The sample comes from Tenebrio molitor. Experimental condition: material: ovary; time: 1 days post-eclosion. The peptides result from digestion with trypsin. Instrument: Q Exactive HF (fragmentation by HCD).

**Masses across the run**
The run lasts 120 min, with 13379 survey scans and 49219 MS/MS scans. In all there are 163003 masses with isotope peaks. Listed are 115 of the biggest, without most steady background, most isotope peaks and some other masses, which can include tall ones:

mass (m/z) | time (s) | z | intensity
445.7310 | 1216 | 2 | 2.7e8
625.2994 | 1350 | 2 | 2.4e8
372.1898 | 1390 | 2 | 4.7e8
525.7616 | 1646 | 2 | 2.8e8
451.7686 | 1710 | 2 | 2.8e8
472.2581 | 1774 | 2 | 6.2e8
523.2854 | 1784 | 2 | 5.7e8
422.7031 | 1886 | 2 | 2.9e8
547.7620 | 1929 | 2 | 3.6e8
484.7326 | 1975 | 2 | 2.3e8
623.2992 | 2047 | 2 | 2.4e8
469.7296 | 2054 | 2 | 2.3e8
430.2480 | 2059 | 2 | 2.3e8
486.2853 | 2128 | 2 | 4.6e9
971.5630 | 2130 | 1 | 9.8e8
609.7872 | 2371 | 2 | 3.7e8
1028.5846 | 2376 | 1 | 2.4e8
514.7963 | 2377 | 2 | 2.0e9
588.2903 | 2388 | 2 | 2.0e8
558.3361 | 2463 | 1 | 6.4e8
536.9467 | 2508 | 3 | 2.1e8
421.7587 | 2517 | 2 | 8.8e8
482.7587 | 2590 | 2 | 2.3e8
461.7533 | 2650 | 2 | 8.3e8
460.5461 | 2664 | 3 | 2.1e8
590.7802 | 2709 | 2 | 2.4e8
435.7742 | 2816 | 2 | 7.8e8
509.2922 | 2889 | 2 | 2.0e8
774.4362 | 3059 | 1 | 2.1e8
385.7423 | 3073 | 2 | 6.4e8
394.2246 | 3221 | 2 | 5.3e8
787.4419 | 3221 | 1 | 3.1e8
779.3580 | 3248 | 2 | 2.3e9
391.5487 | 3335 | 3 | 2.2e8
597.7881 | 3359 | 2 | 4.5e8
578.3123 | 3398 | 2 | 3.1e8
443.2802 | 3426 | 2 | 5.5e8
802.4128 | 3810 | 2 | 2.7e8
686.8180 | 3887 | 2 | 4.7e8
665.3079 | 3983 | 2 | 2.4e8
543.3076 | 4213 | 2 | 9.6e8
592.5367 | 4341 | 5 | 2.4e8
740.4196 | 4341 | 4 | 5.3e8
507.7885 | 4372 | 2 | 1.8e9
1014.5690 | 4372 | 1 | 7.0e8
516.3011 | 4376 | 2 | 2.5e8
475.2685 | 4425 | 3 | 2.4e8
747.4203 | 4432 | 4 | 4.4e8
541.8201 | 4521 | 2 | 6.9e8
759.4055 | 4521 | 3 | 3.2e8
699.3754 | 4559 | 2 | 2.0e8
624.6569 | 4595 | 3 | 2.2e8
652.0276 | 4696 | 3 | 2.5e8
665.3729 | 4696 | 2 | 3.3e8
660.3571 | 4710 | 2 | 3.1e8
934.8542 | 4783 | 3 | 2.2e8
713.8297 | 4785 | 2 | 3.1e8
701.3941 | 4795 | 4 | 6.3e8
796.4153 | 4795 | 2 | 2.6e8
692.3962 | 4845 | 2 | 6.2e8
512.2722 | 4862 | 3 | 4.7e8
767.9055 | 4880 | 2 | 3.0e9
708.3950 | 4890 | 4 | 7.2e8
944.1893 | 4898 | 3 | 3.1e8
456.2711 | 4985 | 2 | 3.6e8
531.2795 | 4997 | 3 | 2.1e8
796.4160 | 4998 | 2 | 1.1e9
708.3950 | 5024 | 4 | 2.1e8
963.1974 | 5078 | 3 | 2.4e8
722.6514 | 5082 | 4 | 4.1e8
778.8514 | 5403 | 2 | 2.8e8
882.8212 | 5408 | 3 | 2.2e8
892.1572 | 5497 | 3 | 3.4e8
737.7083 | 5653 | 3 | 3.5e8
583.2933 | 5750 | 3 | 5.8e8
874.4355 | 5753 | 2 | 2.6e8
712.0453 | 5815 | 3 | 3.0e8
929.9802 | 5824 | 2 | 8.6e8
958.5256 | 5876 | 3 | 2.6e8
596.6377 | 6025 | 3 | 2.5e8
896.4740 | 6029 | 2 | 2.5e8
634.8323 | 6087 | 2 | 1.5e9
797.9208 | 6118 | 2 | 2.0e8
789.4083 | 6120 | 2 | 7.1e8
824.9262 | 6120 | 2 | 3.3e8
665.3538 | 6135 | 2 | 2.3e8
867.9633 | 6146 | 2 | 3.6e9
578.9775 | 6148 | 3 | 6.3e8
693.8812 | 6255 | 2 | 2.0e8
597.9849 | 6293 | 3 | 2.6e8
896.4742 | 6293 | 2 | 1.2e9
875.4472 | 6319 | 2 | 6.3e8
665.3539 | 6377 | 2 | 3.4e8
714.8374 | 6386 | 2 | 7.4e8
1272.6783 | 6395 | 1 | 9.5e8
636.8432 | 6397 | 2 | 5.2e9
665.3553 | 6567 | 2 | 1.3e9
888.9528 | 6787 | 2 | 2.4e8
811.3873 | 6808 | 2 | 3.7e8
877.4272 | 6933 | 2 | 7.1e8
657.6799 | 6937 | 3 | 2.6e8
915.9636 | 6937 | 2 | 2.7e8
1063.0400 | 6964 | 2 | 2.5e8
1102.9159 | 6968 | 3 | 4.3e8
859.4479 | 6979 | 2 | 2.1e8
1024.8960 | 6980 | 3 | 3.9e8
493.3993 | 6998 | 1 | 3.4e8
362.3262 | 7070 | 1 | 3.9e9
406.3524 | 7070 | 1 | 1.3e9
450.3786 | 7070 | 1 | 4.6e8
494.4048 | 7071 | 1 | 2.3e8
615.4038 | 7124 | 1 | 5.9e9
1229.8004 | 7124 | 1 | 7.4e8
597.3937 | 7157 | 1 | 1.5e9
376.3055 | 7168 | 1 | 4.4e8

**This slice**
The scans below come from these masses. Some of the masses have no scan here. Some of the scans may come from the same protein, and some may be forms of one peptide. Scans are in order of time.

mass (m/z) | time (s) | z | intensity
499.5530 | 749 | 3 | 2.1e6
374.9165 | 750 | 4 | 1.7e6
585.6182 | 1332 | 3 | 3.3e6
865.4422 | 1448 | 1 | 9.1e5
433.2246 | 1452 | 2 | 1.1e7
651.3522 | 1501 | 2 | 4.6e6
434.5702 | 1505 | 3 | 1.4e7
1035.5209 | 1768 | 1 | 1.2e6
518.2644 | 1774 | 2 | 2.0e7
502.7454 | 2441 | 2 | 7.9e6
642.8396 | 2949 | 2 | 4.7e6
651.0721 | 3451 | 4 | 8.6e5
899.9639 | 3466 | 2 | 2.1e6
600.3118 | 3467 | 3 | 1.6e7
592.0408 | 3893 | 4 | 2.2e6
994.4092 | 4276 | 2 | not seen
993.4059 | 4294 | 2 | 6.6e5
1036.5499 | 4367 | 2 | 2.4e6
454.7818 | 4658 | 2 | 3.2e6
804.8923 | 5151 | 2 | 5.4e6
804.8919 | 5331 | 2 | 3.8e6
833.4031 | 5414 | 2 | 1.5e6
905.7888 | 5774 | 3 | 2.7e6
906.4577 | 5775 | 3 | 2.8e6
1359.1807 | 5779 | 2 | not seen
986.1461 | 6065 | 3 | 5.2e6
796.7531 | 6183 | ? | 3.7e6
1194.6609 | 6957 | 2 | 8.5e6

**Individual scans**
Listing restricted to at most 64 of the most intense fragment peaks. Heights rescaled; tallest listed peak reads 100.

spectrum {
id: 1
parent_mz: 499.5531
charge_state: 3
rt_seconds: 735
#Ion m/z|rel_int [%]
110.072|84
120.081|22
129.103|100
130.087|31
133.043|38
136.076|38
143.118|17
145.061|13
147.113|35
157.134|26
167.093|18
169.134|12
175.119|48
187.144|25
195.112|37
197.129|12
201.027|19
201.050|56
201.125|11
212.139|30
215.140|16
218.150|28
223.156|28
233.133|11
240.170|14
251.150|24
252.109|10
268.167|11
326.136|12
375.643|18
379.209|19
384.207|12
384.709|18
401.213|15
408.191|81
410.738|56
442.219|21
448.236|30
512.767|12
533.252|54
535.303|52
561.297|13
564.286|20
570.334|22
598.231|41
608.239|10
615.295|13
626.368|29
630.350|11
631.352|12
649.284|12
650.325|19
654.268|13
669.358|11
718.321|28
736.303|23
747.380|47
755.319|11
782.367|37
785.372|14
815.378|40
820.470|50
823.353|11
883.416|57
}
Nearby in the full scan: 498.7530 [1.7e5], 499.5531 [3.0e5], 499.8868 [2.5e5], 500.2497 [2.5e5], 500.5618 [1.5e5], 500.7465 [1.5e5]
Candidate: SGC(+57.02)GHHNPDGVGFR
Reliability: good
Source protein: Phenoloxidase-activating factor 2 (GEV33_014639, A0A8J6H5A7)
Peak assignments: 110.072 -> Imm-H, 120.081 -> Imm-F, 133.043 -> Imm-C(cam), 145.061 -> b2, 175.119 -> y1, 375.643 -> b7(2+), 379.209 -> y3, 535.303 -> y5, 650.325 -> y6, 747.380 -> y7

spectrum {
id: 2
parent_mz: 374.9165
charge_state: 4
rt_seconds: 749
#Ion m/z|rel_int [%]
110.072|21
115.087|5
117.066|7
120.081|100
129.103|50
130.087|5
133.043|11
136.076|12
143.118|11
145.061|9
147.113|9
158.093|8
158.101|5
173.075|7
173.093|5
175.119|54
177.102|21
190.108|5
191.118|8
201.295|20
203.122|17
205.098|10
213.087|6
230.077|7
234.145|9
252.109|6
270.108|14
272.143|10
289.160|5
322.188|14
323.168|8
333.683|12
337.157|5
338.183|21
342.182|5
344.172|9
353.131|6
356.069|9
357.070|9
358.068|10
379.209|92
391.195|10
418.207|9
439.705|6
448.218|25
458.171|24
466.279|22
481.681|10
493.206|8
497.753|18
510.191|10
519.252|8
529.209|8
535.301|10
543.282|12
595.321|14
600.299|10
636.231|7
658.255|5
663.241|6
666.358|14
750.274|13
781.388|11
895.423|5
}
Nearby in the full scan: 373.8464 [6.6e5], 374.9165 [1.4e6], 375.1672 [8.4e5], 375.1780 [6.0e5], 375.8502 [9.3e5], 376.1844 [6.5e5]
The same neutral mass as scan 1, in a different charge state and at about the same time. Recurring here: scan 1's b2, y1, y3 and y5.
Candidate: SGC(+57.02)GHHNPDGVGFR
Reliability: firm
Source protein: Phenoloxidase-activating factor 2 (GEV33_014639, A0A8J6H5A7)
Peak assignments: 110.072 -> Imm-H, 117.066 -> a2, 120.081 -> Imm-F, 133.043 -> Imm-C(cam), 145.061 -> b2, 158.093 -> y1-17, 175.119 -> y1, 190.108 -> y3(2+), 270.108 -> PDG internal, 322.188 -> y2, 379.209 -> y3, 481.681 -> b9(2+), 510.191 -> b10(2+), 535.301 -> y5, 636.231 -> b6, 750.274 -> b7
Probable second peptide in the scan: MVNDAEKYR (3+, m/z 375.85): 338.183 -> y2, 466.279 -> y3, 595.321 -> y4, 666.358 -> y5, 781.388 -> y6, 895.423 -> y7

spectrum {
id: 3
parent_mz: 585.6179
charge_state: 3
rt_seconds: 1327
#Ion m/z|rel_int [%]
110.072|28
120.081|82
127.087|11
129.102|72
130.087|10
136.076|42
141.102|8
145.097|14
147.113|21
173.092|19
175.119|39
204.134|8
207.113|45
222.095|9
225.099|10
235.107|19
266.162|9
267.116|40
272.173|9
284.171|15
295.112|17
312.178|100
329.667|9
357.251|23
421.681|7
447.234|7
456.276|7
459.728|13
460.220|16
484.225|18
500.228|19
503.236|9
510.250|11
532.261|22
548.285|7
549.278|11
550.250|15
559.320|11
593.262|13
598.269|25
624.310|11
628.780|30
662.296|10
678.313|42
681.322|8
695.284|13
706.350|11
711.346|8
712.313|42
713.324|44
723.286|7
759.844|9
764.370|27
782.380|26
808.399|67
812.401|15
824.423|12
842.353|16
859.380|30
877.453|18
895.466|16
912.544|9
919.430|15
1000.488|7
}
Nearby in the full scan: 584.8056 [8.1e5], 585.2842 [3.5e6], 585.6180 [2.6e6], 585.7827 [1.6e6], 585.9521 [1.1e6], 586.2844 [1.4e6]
Candidate: ATVSHQGTIFNNGDHR as its M+1 isotope
Reliability: firm
Source protein: Attacin 2 (GEV33_010726, A0A345F0W2)
Peak assignments: 110.072 -> Imm-H, 120.081 -> Imm-F, 145.097 -> a2, 173.092 -> b2, 175.119 -> y1, 225.099 -> SH internal, 312.178 -> y2, 421.681 -> y7-17(2+), 484.225 -> y4, 598.269 -> y5, 624.310 -> b6, 695.284 -> y6-17, 712.313 -> y6, 713.324 -> b14-17(2+), 764.370 -> b8-18, 782.380 -> b8, 842.353 -> y7-17, 859.380 -> y7, 877.453 -> b9-18, 895.466 -> b9

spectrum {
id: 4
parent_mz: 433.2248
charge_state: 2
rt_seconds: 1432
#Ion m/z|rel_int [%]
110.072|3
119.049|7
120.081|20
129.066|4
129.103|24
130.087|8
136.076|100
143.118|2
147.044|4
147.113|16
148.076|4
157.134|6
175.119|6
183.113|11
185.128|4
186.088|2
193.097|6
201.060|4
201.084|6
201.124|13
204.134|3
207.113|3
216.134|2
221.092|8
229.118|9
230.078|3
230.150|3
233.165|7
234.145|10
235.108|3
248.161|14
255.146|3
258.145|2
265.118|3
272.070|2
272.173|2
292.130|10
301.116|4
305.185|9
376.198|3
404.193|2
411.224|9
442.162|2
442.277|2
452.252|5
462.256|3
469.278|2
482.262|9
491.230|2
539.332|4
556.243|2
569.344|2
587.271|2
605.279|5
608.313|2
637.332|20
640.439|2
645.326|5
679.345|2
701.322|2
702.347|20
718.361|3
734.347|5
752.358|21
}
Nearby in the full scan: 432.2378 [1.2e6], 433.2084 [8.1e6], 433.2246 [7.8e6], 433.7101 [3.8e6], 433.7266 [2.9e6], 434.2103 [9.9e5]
Candidate: LDGGAFASK
Reliability: firm
Source protein: Attacin 2 (GEV33_010726, A0A345F0W2)
Peak assignments: 120.081 -> Imm-F, 129.103 -> y1-18, 130.087 -> y1-17, 147.113 -> y1, 186.088 -> GGA internal, 201.124 -> a2, 216.134 -> y2-18, 229.118 -> b2, 230.078 -> DGG internal, 234.145 -> y2, 258.145 -> a3, 301.116 -> DGGA internal, 305.185 -> y3, 452.252 -> y4, 637.332 -> y7, 701.322 -> b8-18, 734.347 -> y8-18, 752.358 -> y8
Probable second peptide in the scan: YGYAYTK (2+, m/z 433.21): 221.092 -> b2, 248.161 -> y2, 411.224 -> y3, 482.262 -> y4, 645.326 -> y5, 702.347 -> y6

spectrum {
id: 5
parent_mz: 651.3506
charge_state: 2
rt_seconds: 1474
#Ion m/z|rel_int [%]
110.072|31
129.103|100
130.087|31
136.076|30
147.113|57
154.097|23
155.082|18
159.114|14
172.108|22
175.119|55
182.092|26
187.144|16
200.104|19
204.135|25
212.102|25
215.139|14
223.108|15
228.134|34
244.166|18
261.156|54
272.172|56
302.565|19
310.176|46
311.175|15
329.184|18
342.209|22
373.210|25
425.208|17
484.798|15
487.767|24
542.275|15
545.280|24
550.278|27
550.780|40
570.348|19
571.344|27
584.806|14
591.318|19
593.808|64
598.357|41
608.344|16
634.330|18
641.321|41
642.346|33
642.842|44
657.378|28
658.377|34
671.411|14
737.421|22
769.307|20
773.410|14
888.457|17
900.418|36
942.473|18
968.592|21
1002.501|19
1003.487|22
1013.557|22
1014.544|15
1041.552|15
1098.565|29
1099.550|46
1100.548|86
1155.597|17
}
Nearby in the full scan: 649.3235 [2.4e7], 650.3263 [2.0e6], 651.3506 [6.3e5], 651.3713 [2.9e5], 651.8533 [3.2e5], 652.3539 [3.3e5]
Candidate: QFRPSGPATVGGK
Reliability: good
Source protein: Attacin 2 (GEV33_010726, A0A345F0W2)
Peak assignments: 129.103 -> y1-18, 130.087 -> y1-17, 147.113 -> y1, 204.135 -> y2, 261.156 -> y3, 642.346 -> precursor-18(2+), 642.842 -> precursor-17(2+), 773.410 -> y9, 942.473 -> b9, 1013.557 -> a10, 1041.552 -> b10, 1098.565 -> b11, 1155.597 -> b12

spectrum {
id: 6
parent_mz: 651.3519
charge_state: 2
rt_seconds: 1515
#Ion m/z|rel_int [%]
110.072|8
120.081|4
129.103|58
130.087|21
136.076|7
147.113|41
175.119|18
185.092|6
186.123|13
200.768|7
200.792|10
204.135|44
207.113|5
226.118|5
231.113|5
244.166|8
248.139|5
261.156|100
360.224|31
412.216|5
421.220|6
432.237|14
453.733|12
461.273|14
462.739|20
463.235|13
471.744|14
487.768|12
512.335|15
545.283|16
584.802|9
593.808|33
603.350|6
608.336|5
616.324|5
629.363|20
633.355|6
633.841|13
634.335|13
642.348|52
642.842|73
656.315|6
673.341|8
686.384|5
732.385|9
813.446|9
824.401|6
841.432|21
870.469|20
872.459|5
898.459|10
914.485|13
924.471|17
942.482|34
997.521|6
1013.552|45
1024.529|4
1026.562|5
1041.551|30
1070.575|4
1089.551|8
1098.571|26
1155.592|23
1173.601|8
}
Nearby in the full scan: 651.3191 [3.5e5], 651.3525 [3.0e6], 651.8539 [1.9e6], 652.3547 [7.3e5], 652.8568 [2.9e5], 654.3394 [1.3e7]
The same precursor as scan 5. Shared peaks include that scan's b9, b10, b11, b12, y1, y2 and y3.
Candidate: QFRPSGPATVGGK
Reliability: firm
Source protein: Attacin 2 (GEV33_010726, A0A345F0W2)
Peak assignments: 120.081 -> Imm-F, 129.103 -> y1-18, 130.087 -> y1-17, 147.113 -> y1, 185.092 -> PS internal, 186.123 -> y2-18, 204.135 -> y2, 226.118 -> GPA internal, 248.139 -> a2, 261.156 -> y3, 360.224 -> y4, 412.216 -> b8-18(2+), 421.220 -> b8(2+), 432.237 -> b3, 461.273 -> y5, 462.739 -> b9-18(2+), 463.235 -> b9-17(2+), 471.744 -> b9(2+), 616.324 -> b5, 629.363 -> y7, 642.348 -> precursor-18(2+), 642.842 -> precursor-17(2+), 656.315 -> b6-17, 673.341 -> b6, 686.384 -> y8, 824.401 -> b8-17, 841.432 -> b8, 870.469 -> y10, 914.485 -> a9, 924.471 -> b9-18, 942.482 -> b9, 1013.552 -> a10, 1024.529 -> b10-17, 1026.562 -> y11, 1041.551 -> b10, 1070.575 -> a11, 1098.571 -> b11, 1155.592 -> b12

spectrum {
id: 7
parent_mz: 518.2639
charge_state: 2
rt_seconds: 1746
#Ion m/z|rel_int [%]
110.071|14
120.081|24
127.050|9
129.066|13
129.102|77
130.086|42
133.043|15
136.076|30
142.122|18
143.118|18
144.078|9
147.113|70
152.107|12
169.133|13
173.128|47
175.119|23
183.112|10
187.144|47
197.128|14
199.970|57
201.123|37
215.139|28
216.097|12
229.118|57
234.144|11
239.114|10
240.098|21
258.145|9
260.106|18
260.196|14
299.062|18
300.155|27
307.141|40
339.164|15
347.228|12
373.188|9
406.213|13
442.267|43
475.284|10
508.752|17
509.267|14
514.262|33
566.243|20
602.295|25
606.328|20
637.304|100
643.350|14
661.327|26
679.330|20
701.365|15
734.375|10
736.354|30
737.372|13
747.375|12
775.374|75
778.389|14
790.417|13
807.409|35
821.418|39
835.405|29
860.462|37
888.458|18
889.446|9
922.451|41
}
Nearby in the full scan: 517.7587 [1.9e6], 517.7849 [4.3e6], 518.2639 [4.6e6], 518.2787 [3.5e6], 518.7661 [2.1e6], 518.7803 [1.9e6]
Candidate: LDAVGQYNR
Reliability: firm
Source protein: Attacin 2 (GEV33_010726, A0A345F0W2)
Peak assignments: 136.076 -> Imm-Y, 175.119 -> y1, 201.123 -> a2, 229.118 -> b2, 300.155 -> b3, 637.304 -> y5, 807.409 -> y7

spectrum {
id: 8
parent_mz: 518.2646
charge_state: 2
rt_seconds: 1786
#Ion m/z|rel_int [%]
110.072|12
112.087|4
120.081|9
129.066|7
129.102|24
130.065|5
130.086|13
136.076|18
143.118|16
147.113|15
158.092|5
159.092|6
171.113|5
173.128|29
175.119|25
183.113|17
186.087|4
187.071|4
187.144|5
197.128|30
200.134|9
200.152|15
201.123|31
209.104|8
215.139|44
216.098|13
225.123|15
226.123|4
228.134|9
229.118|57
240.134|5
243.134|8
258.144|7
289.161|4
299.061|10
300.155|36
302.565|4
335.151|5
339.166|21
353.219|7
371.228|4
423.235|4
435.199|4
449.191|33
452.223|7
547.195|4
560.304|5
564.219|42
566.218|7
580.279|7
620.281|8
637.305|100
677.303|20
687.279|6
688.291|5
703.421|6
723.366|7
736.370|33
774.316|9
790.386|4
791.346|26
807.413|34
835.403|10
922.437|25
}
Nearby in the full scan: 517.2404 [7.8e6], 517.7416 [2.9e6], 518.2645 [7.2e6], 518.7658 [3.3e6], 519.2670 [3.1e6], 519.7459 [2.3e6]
Same precursor as scan 7. Recurring here: that scan's b2, b3, y1, y5 and y7.
Candidate: LDAVGQYNR
Reliability: firm
Source protein: Attacin 2 (GEV33_010726, A0A345F0W2)
Peak assignments: 112.087 -> Imm-R-17, 136.076 -> Imm-Y, 143.118 -> AV-28 internal, 158.092 -> y1-17, 171.113 -> AV internal, 175.119 -> y1, 186.087 -> GQ internal, 187.071 -> DA internal, 201.123 -> a2, 228.134 -> AVG internal, 229.118 -> b2, 289.161 -> y2, 300.155 -> b3, 435.199 -> y3-17, 452.223 -> y3, 580.279 -> y4, 620.281 -> y5-17, 637.305 -> y5, 736.370 -> y6, 790.386 -> y7-17, 807.413 -> y7, 922.437 -> y8

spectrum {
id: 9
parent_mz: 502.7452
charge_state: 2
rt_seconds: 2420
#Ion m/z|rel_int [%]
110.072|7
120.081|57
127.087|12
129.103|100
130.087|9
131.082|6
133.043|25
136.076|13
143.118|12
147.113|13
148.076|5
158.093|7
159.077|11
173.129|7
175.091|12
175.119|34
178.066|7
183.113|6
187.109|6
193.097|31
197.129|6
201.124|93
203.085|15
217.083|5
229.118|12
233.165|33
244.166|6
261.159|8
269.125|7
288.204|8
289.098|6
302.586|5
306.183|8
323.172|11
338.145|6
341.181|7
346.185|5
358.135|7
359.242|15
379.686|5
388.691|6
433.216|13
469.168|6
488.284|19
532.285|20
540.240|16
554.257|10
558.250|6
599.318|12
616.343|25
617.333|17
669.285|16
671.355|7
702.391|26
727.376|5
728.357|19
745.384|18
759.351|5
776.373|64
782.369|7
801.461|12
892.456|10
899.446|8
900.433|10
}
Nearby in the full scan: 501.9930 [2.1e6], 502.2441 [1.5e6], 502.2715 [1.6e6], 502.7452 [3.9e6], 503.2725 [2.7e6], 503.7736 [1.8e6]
Candidate: DIC(+57.02)QEALR
Reliability: firm
Source protein: Phenoloxidase-activating factor 2 (GEV33_014639, A0A8J6H5A7)
Peak assignments: 133.043 -> Imm-C(cam), 158.093 -> y1-17, 175.119 -> y1, 201.124 -> a2, 229.118 -> b2, 288.204 -> y2, 359.242 -> y3, 379.686 -> y6-18(2+), 388.691 -> y6(2+), 488.284 -> y4, 599.318 -> y5-17, 616.343 -> y5, 759.351 -> y6-17, 776.373 -> y6

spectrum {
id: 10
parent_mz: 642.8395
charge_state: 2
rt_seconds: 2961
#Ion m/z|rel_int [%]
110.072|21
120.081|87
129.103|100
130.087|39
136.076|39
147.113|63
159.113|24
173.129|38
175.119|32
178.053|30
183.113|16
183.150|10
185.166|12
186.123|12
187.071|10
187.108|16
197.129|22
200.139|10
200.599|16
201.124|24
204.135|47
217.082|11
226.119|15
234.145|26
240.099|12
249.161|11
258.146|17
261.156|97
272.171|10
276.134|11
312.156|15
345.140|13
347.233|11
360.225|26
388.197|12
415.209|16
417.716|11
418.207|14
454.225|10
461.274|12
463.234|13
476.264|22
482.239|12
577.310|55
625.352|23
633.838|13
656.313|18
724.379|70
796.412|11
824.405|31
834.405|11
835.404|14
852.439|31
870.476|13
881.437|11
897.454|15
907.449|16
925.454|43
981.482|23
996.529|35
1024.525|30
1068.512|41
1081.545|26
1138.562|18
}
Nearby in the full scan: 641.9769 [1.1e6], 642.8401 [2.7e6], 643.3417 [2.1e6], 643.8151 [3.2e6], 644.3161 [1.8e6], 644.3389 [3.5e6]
Against scan 5, the neutral mass is about 17.02 Da lighter. Shared peaks include scan 5's y1, y2 and y3. Shifted by that mass: that scan's b9 to 925.454, b10 to 1024.525, b11 to 1081.545, b12 to 1138.562.
Candidate: (-17.03)-QFRPSGPATVGGK
Reliability: firm
Source protein: Attacin 2 (GEV33_010726, A0A345F0W2)
Peak assignments: 120.081 -> Imm-F, 129.103 -> y1-18, 130.087 -> y1-17, 147.113 -> y1, 173.129 -> TV-28 internal, 183.113 -> TV-18 internal, 186.123 -> y2-18, 187.108 -> y2-17, 201.124 -> TV internal, 204.135 -> y2, 226.119 -> GPA internal, 258.146 -> y6-17(2+), 261.156 -> y3, 360.225 -> y4, 415.209 -> b3, 454.225 -> b9-18(2+), 461.274 -> y5, 463.234 -> b9(2+), 633.838 -> precursor-18(2+), 656.313 -> b6, 796.412 -> a8, 824.405 -> b8, 870.476 -> y10, 897.454 -> a9, 907.449 -> b9-18, 925.454 -> b9, 996.529 -> a10, 1024.525 -> b10, 1081.545 -> b11, 1138.562 -> b12

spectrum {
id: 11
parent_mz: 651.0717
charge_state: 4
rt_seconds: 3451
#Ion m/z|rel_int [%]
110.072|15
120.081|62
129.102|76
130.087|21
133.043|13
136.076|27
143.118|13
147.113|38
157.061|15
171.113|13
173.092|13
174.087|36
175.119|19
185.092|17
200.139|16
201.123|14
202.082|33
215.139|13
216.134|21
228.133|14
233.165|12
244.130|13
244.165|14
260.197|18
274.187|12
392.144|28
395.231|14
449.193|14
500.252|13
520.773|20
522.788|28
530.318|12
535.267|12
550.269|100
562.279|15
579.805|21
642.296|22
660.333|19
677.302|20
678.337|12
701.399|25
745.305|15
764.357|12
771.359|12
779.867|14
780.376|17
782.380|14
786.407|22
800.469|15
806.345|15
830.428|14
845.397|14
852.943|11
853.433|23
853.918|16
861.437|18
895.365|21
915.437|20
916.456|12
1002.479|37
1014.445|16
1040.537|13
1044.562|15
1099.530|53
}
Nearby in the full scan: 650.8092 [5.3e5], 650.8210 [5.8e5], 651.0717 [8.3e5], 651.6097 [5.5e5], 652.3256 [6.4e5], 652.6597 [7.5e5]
Candidate: ATVSHQGTIFNNGDHRLDGGAFASK as its M+1 isotope
Reliability: tentative
Source protein: Attacin 2 (GEV33_010726, A0A345F0W2), if the peptide is right
Peak assignments: 110.072 -> Imm-H, 120.081 -> Imm-F, 129.102 -> y1-18, 130.087 -> y1-17, 147.113 -> y1, 173.092 -> b2, 216.134 -> y2-18, 244.165 -> a3, 579.805 -> y11(2+), 771.359 -> y15-17(2+), 779.867 -> y15(2+), 782.380 -> b8, 1002.479 -> b19-17(2+)

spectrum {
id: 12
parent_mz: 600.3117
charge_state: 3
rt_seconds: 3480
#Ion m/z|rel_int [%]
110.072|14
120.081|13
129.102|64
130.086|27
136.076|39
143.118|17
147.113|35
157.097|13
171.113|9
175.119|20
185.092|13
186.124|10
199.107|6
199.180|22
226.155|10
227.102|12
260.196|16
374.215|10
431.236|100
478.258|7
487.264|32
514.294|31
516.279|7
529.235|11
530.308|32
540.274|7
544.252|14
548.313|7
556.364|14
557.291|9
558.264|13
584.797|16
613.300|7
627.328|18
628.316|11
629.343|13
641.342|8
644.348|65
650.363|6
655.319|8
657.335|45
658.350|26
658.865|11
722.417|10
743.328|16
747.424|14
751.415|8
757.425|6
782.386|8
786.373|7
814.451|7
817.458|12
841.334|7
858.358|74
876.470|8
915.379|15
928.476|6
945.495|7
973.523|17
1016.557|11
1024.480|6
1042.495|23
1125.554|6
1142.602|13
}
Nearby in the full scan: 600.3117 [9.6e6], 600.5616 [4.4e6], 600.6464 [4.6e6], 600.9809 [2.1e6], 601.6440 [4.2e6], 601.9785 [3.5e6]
Candidate: LGYSHVPSGSGLNVGAQR
Reliability: firm
Source protein: Attacin 2 (GEV33_010726, A0A345F0W2)
Peak assignments: 110.072 -> Imm-H, 136.076 -> Imm-Y, 143.118 -> a2, 171.113 -> b2, 175.119 -> y1, 374.215 -> y3, 431.236 -> y4, 530.308 -> y5, 558.264 -> b5, 627.328 -> y6-17, 629.343 -> a6, 644.348 -> y6, 657.335 -> b6, 757.425 -> y7, 814.451 -> y8, 1024.480 -> b11-18, 1042.495 -> b11, 1125.554 -> y12-17, 1142.602 -> y12

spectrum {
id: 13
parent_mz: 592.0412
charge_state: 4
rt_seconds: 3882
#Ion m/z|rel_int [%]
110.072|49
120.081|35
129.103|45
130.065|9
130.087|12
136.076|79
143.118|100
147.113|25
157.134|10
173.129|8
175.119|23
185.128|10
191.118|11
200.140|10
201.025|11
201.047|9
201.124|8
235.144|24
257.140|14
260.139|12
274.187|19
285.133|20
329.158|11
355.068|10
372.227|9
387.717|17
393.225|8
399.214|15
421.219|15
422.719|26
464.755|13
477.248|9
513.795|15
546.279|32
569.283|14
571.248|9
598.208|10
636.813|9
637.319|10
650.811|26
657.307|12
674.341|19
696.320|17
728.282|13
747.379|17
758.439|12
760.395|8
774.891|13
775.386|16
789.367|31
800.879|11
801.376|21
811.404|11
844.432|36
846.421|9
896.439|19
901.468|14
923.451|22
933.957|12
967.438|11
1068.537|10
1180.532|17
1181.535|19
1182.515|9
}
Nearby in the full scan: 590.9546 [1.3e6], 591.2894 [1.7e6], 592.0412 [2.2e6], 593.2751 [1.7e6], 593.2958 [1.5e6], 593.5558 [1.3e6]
Candidate: HFGGVGGTGRPNYYGGLQFSHR as its M+1 isotope
Reliability: firm
Source protein: Attacin 2 (GEV33_010726, A0A345F0W2)
Peak assignments: 110.072 -> Imm-H, 120.081 -> Imm-F, 136.076 -> Imm-Y, 175.119 -> y1, 257.140 -> a2, 285.133 -> b2, 329.158 -> y5-17(2+), 399.214 -> y3, 422.719 -> y7(2+), 546.279 -> y4, 569.283 -> b12(2+), 650.811 -> b13(2+), 657.307 -> y5-17, 674.341 -> y5, 789.367 -> b16(2+), 844.432 -> y7, 896.439 -> y16-18(2+), 901.468 -> y8, 933.957 -> y17(2+)

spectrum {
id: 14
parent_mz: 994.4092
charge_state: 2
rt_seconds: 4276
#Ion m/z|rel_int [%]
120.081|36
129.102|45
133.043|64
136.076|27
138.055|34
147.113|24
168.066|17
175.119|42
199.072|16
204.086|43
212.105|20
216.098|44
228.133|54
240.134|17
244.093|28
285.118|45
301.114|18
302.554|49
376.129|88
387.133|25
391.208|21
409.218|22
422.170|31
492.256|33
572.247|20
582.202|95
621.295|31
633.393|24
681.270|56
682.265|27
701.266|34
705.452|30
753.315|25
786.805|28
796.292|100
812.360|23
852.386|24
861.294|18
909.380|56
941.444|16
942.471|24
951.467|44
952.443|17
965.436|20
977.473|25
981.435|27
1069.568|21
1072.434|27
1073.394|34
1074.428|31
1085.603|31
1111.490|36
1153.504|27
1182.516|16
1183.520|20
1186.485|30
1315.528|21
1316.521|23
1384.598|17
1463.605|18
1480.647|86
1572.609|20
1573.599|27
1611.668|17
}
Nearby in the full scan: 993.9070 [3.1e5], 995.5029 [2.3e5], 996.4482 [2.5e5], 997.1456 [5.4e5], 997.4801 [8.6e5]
Candidate: INEGPC(+57.02)ENYIDVC(+57.02)C(+57.02)DK as its M+2 isotope
Reliability: firm
Source protein: Phenoloxidase-activating factor 2 (GEV33_014639, A0A8J6H5A7)
Peak assignments: 129.102 -> y1-18, 133.043 -> Imm-C(cam), 136.076 -> Imm-Y, 147.113 -> y1, 228.133 -> b2, 301.114 -> NEG internal, 387.133 -> PC(+57.02)E internal, 422.170 -> y3, 582.202 -> y4, 681.270 -> y5, 786.805 -> y12(2+), 796.292 -> y6, 909.380 -> y7, 1072.434 -> y8, 1186.485 -> y9, 1315.528 -> y10, 1316.521 -> y10 M+1, 1572.609 -> y12, 1573.599 -> y12 M+1

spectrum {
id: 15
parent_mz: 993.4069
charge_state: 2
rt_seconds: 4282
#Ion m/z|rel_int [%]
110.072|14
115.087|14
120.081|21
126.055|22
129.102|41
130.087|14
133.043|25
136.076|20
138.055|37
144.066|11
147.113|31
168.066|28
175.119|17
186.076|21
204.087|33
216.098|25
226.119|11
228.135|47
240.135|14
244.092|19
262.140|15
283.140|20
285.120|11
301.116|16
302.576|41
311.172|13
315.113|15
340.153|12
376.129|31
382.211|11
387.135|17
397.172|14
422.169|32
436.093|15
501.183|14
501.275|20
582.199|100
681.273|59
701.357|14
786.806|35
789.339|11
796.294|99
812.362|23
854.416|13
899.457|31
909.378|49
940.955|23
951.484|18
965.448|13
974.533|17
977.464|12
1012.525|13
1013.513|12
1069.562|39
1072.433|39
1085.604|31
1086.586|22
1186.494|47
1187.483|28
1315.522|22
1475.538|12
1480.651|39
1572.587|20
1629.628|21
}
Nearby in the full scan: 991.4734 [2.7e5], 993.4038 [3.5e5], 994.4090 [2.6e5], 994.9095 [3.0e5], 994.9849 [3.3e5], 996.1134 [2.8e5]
Candidate: INEGPC(+57.02)ENYIDVC(+57.02)C(+57.02)DK
Reliability: firm
Source protein: Phenoloxidase-activating factor 2 (GEV33_014639, A0A8J6H5A7)
Peak assignments: 129.102 -> y1-18, 130.087 -> y1-17, 133.043 -> Imm-C(cam), 136.076 -> Imm-Y, 147.113 -> y1, 216.098 -> NE-28 internal, 228.135 -> b2, 244.092 -> NE internal, 262.140 -> y2, 301.116 -> NEG internal, 315.113 -> GPC(+57.02) internal, 340.153 -> b3-17, 387.135 -> PC(+57.02)E internal, 397.172 -> b4-17, 422.169 -> y3, 436.093 -> C(+57.02)C(+57.02)D internal, 582.199 -> y4, 681.273 -> y5, 786.806 -> y12(2+), 796.294 -> y6, 909.378 -> y7, 1072.433 -> y8, 1186.494 -> y9, 1315.522 -> y10, 1475.538 -> y11, 1572.587 -> y12, 1629.628 -> y13

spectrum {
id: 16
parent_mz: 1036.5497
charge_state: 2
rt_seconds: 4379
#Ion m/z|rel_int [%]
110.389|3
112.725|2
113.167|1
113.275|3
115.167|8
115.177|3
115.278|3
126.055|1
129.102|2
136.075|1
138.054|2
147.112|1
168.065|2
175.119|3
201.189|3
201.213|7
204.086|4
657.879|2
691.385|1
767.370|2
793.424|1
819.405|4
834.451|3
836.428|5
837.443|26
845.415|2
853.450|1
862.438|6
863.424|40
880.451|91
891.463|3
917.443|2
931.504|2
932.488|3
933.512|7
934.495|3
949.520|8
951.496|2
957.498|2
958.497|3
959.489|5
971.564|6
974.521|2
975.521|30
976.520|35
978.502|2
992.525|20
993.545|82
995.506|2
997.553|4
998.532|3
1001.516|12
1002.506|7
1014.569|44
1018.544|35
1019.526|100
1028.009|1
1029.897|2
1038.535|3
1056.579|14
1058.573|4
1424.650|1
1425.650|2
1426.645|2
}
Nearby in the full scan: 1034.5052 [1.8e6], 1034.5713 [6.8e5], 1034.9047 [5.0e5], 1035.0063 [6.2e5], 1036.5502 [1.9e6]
Candidate: none found

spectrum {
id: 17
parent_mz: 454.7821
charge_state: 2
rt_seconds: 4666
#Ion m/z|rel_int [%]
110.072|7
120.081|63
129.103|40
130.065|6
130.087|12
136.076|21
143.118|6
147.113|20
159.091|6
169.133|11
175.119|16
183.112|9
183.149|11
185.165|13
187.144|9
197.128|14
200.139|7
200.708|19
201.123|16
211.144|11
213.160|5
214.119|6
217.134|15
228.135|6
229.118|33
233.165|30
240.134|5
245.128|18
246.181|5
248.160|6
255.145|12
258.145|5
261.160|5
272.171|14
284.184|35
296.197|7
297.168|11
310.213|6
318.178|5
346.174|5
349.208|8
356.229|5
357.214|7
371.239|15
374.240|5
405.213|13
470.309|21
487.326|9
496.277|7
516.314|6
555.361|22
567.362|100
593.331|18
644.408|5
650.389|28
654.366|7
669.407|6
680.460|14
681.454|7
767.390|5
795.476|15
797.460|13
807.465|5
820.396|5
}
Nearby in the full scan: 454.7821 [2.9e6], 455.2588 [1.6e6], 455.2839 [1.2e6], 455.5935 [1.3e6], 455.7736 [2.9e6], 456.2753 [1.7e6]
Candidate: IDLPVVPR
Reliability: firm
Source protein: Phenoloxidase-activating factor 2 (GEV33_014639, A0A8J6H5A7)
Peak assignments: 175.119 -> y1, 201.123 -> a2, 229.118 -> b2, 255.145 -> y2-17, 272.171 -> y2, 284.184 -> y5(2+), 296.197 -> PVV internal, 310.213 -> LPV internal, 371.239 -> y3, 470.309 -> y4, 567.362 -> y5, 795.476 -> y7
Probable second peptide in the scan: LFYLQVK (2+, m/z 455.77): 147.113 -> y1, 246.181 -> y2, 261.160 -> b2, 374.240 -> y3, 487.326 -> y4, 650.389 -> y5, 797.460 -> y6

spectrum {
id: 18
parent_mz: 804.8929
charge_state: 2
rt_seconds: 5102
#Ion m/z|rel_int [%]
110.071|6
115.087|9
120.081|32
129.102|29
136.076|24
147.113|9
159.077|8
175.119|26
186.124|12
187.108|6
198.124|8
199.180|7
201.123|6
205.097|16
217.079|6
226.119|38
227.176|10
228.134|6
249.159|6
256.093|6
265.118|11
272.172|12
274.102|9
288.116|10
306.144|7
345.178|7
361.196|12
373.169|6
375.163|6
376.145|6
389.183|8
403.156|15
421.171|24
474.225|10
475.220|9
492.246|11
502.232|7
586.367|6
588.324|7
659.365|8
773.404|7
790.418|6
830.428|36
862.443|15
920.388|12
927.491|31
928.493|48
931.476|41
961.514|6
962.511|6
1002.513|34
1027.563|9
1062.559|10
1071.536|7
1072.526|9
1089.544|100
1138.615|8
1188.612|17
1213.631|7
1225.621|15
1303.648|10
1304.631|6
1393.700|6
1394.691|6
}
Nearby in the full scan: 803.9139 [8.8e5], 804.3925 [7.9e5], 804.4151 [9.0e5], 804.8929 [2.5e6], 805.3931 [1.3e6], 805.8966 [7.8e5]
Candidate: FGTDVSATGNANLWR
Reliability: firm
Source protein: Attacin 2 (GEV33_010726, A0A345F0W2)
Peak assignments: 120.081 -> Imm-F, 159.077 -> GT internal, 175.119 -> y1, 187.108 -> VS internal, 205.097 -> b2, 228.134 -> NL internal, 256.093 -> GTD-18 internal, 274.102 -> GTD internal, 306.144 -> b3, 361.196 -> y2, 373.169 -> GTDV internal, 421.171 -> b4, 502.232 -> b5-18, 588.324 -> y4, 659.365 -> y5, 773.404 -> y6, 830.428 -> y7, 931.476 -> y8, 1002.513 -> y9, 1071.536 -> y10-18, 1072.526 -> y10-17, 1089.544 -> y10, 1188.612 -> y11, 1303.648 -> y12

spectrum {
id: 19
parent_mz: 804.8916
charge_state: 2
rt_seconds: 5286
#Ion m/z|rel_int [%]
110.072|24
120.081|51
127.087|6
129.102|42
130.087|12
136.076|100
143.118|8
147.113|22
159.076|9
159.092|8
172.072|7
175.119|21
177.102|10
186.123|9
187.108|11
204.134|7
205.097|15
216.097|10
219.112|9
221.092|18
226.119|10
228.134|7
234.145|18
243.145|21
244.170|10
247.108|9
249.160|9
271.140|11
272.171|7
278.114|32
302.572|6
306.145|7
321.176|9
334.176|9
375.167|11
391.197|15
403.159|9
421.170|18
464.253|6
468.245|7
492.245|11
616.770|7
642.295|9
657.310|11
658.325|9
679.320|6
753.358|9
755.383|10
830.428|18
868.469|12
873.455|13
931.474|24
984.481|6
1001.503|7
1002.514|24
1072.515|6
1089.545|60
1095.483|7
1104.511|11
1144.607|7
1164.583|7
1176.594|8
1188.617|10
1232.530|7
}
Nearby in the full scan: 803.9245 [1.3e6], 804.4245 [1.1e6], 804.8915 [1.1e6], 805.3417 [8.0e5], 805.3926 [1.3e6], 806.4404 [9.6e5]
The same precursor as scan 18, but 3 min later. Recurring here: that scan's b3, b4, y1, y7, y8, y9, y10 and y11.
Candidate: FGTDVSATGNANLWR
Reliability: firm
Source protein: Attacin 2 (GEV33_010726, A0A345F0W2)
Peak assignments: 120.081 -> Imm-F, 159.092 -> Imm-W, 175.119 -> y1, 177.102 -> a2, 205.097 -> b2, 306.145 -> b3, 403.159 -> b4-18, 421.170 -> b4, 830.428 -> y7, 931.474 -> y8, 1002.514 -> y9, 1072.515 -> y10-17, 1089.545 -> y10, 1188.617 -> y11

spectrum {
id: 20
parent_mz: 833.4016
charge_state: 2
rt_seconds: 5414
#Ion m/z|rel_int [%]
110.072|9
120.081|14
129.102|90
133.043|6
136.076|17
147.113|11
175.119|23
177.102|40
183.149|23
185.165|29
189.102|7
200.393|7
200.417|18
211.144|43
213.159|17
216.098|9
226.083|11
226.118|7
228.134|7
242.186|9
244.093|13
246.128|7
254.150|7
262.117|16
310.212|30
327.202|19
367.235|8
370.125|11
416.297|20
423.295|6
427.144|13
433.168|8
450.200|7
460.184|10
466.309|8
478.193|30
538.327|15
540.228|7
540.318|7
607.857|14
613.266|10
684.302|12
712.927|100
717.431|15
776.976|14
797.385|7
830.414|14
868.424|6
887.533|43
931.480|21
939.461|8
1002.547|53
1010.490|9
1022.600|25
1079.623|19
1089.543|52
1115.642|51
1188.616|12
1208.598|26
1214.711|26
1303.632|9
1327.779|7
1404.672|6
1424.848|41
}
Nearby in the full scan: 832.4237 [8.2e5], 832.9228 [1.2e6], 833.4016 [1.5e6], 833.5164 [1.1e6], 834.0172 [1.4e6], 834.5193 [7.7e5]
Against scan 18, the neutral mass is about 57.02 Da heavier. The peaks in common include scan 18's y1, y7, y8, y10, y11 and y12. Moved by the same mass: that scan's b2 to 262.117, b4 to 478.193.
Candidate: (+57.02)-FGTDVSATGNANLWR
Reliability: fair
Source protein: Attacin 2 (GEV33_010726, A0A345F0W2), if the peptide is right
Peak assignments: 120.081 -> Imm-F, 175.119 -> y1, 177.102 -> a1, 262.117 -> b2, 450.200 -> a4, 460.184 -> b4-18, 478.193 -> b4, 830.414 -> y7, 931.480 -> y8, 1089.543 -> y10, 1188.616 -> y11, 1303.632 -> y12, 1404.672 -> y13

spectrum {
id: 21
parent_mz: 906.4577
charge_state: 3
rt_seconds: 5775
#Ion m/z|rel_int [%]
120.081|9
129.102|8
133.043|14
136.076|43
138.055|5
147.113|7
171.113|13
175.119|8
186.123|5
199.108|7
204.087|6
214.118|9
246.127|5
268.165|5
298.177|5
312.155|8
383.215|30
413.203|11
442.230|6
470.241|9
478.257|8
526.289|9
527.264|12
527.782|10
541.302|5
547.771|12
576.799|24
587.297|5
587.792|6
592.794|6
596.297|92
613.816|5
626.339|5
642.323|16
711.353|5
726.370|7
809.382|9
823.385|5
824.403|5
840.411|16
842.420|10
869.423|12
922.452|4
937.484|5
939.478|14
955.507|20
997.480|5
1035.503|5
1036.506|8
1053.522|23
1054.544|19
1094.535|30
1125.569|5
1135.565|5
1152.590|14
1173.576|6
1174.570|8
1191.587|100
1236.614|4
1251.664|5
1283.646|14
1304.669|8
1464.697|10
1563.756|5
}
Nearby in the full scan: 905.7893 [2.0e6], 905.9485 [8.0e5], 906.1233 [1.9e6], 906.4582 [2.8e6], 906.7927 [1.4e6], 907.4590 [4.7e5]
Candidate: TPVDIAENVNVVC(+57.02)LPPQGTNVDHAR as its M+2 isotope
Reliability: fair
Close rivals: PTVDIAENVNVVC(+57.02)LPPQGTNVDHAR as its M+2 isotope (speculative)
These differ by one swap of neighbours.
Source protein: Phenoloxidase-activating factor 2 (GEV33_014639, A0A8J6H5A7), if the peptide is right
Peak assignments, taking the likeliest candidate: 133.043 -> Imm-C(cam), 171.113 -> a2, 175.119 -> y1, 186.123 -> NV-28 internal, 199.108 -> b2, 214.118 -> NV internal, 298.177 -> b3, 312.155 -> PVD internal, 383.215 -> y3, 413.203 -> b4, 470.241 -> VC(+57.02)LP internal, 526.289 -> b5, 547.771 -> y10(2+), 587.297 -> y11-18(2+), 596.297 -> y11(2+), 711.353 -> y6, 726.370 -> b7, 823.385 -> b8-17, 840.411 -> b8, 869.423 -> y8, 922.452 -> b9-17, 939.478 -> b9, 997.480 -> y9, 1035.503 -> b10-18, 1036.506 -> b10-18 M+1, 1053.522 -> b10, 1094.535 -> y10, 1135.565 -> b11-17, 1152.590 -> b11, 1173.576 -> y11-18, 1174.570 -> y11-17, 1191.587 -> y11, 1251.664 -> b12, 1304.669 -> y12, 1464.697 -> y13

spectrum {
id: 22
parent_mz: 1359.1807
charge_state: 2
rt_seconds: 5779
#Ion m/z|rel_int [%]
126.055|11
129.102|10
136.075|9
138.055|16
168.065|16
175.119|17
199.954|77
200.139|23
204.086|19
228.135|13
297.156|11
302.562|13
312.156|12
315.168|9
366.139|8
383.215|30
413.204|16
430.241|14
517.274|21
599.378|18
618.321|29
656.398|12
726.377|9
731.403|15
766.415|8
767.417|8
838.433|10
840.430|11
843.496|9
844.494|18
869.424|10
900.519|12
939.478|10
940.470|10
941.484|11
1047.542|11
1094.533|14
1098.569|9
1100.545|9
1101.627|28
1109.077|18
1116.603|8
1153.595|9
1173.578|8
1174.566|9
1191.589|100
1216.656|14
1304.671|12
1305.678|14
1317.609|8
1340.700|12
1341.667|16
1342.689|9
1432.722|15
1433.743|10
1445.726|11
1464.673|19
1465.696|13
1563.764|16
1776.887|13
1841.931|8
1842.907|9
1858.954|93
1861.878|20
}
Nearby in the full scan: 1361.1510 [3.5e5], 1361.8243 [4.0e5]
Candidate: TPVDIAENVNVVC(+57.02)LPPQGTNVDHAR as its M+2 isotope
Reliability: good
Source protein: Phenoloxidase-activating factor 2 (GEV33_014639, A0A8J6H5A7)
Peak assignments: 175.119 -> y1, 297.156 -> TNV-18 internal, 312.156 -> PVD internal, 315.168 -> TNV internal, 383.215 -> y3, 413.204 -> b4, 869.424 -> y8, 939.478 -> b9, 1094.533 -> y10, 1173.578 -> y11-18, 1174.566 -> y11-17, 1191.589 -> y11, 1304.671 -> y12, 1305.678 -> y12 M+1, 1563.764 -> y14, 1776.887 -> y16

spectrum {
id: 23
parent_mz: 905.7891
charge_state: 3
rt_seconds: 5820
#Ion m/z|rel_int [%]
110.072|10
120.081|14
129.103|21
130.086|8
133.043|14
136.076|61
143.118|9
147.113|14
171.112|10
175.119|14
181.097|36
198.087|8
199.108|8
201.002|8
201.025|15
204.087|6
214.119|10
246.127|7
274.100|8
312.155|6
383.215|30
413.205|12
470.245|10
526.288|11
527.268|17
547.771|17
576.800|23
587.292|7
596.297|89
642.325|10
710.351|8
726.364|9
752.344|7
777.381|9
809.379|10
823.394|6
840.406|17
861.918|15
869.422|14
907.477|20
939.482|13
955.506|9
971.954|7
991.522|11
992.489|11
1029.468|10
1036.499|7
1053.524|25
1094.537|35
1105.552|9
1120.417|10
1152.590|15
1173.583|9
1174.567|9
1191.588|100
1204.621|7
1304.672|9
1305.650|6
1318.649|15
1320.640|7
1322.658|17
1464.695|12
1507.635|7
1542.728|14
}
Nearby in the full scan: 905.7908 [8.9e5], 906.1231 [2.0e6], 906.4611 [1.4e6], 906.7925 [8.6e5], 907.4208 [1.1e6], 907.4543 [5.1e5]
Candidate: TPVDIAENVNVVC(+57.02)LPPQGTNVDHAR
Reliability: fair
Close rivals: PTVDIAENVNVVC(+57.02)LPPQGTNVDHAR (speculative)
These differ by one swap of neighbours.
Source protein: Phenoloxidase-activating factor 2 (GEV33_014639, A0A8J6H5A7), if the peptide is right
Peak assignments, taking the likeliest candidate: 110.072 -> Imm-H, 133.043 -> Imm-C(cam), 171.112 -> a2, 175.119 -> y1, 181.097 -> b2-18, 199.108 -> b2, 214.119 -> NV internal, 312.155 -> PVD internal, 383.215 -> y3, 413.205 -> b4, 470.245 -> VC(+57.02)LP internal, 526.288 -> b5, 547.771 -> y10(2+), 587.292 -> y11-18(2+), 596.297 -> y11(2+), 726.364 -> b7, 840.406 -> b8, 869.422 -> y8, 939.482 -> b9, 1036.499 -> b10-17, 1053.524 -> b10, 1094.537 -> y10, 1152.590 -> b11, 1173.583 -> y11-18, 1174.567 -> y11-17, 1191.588 -> y11, 1304.672 -> y12, 1464.695 -> y13

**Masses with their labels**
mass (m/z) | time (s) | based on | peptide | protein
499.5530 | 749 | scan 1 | SGC(+57.02)GHHNPDGVGFR | Phenoloxidase-activating factor 2 (A0A8J6H5A7)
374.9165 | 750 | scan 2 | SGC(+57.02)GHHNPDGVGFR | Phenoloxidase-activating factor 2 (A0A8J6H5A7)
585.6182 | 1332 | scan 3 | ATVSHQGTIFNNGDHR as its M+1 isotope | Attacin 2 (A0A345F0W2)
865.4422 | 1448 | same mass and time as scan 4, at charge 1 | LDGGAFASK | Attacin 2 (A0A345F0W2)
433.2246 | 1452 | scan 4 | LDGGAFASK | Attacin 2 (A0A345F0W2)
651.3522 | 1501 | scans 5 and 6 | QFRPSGPATVGGK | Attacin 2 (A0A345F0W2)
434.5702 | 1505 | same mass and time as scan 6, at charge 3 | QFRPSGPATVGGK | Attacin 2 (A0A345F0W2)
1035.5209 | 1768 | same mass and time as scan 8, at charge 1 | LDAVGQYNR | Attacin 2 (A0A345F0W2)
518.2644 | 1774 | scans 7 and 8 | LDAVGQYNR | Attacin 2 (A0A345F0W2)
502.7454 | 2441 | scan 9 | DIC(+57.02)QEALR | Phenoloxidase-activating factor 2 (A0A8J6H5A7)
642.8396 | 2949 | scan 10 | (-17.03)-QFRPSGPATVGGK | Attacin 2 (A0A345F0W2)
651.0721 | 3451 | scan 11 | ATVSHQGTIFNNGDHRLDGGAFASK as its M+1 isotope (uncertain) | Attacin 2 (A0A345F0W2), if the peptide is right
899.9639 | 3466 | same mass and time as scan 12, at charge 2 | LGYSHVPSGSGLNVGAQR | Attacin 2 (A0A345F0W2)
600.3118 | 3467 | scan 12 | LGYSHVPSGSGLNVGAQR | Attacin 2 (A0A345F0W2)
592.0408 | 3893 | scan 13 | HFGGVGGTGRPNYYGGLQFSHR as its M+1 isotope | Attacin 2 (A0A345F0W2)
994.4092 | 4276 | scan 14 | INEGPC(+57.02)ENYIDVC(+57.02)C(+57.02)DK as its M+2 isotope | Phenoloxidase-activating factor 2 (A0A8J6H5A7)
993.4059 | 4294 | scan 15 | INEGPC(+57.02)ENYIDVC(+57.02)C(+57.02)DK | Phenoloxidase-activating factor 2 (A0A8J6H5A7)
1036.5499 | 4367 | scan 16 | no label | -
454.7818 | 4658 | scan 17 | IDLPVVPR | Phenoloxidase-activating factor 2 (A0A8J6H5A7)
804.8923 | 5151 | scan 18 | FGTDVSATGNANLWR | Attacin 2 (A0A345F0W2)
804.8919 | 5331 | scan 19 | FGTDVSATGNANLWR | Attacin 2 (A0A345F0W2)
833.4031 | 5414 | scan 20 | (+57.02)-FGTDVSATGNANLWR (uncertain) | Attacin 2 (A0A345F0W2), if the peptide is right
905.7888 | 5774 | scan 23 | TPVDIAENVNVVC(+57.02)LPPQGTNVDHAR (uncertain) | Phenoloxidase-activating factor 2 (A0A8J6H5A7), if the peptide is right
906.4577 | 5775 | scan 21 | TPVDIAENVNVVC(+57.02)LPPQGTNVDHAR as its M+2 isotope (uncertain) | Phenoloxidase-activating factor 2 (A0A8J6H5A7), if the peptide is right
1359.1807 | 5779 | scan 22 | TPVDIAENVNVVC(+57.02)LPPQGTNVDHAR as its M+2 isotope | Phenoloxidase-activating factor 2 (A0A8J6H5A7)
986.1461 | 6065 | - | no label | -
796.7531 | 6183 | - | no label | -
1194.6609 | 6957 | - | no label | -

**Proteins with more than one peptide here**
- Scans 1, 2, 9, 14, 15, 17 and 22: 5 peptides of Phenoloxidase-activating factor 2 (GEV33_014639, A0A8J6H5A7). These scans cover residues 90-105, 123-136, 245-269 and 293-308 of its 561 residues. Scans 21 and 23 may belong here too.
- Scans 3, 4, 5, 6, 7, 8, 10, 12, 13, 18 and 19: 7 peptides of Attacin 2 (GEV33_010726, A0A345F0W2). These scans cover residues 54-109, 113-127 and 133-163 of its 164 residues. Scans 11 and 20 may belong here too.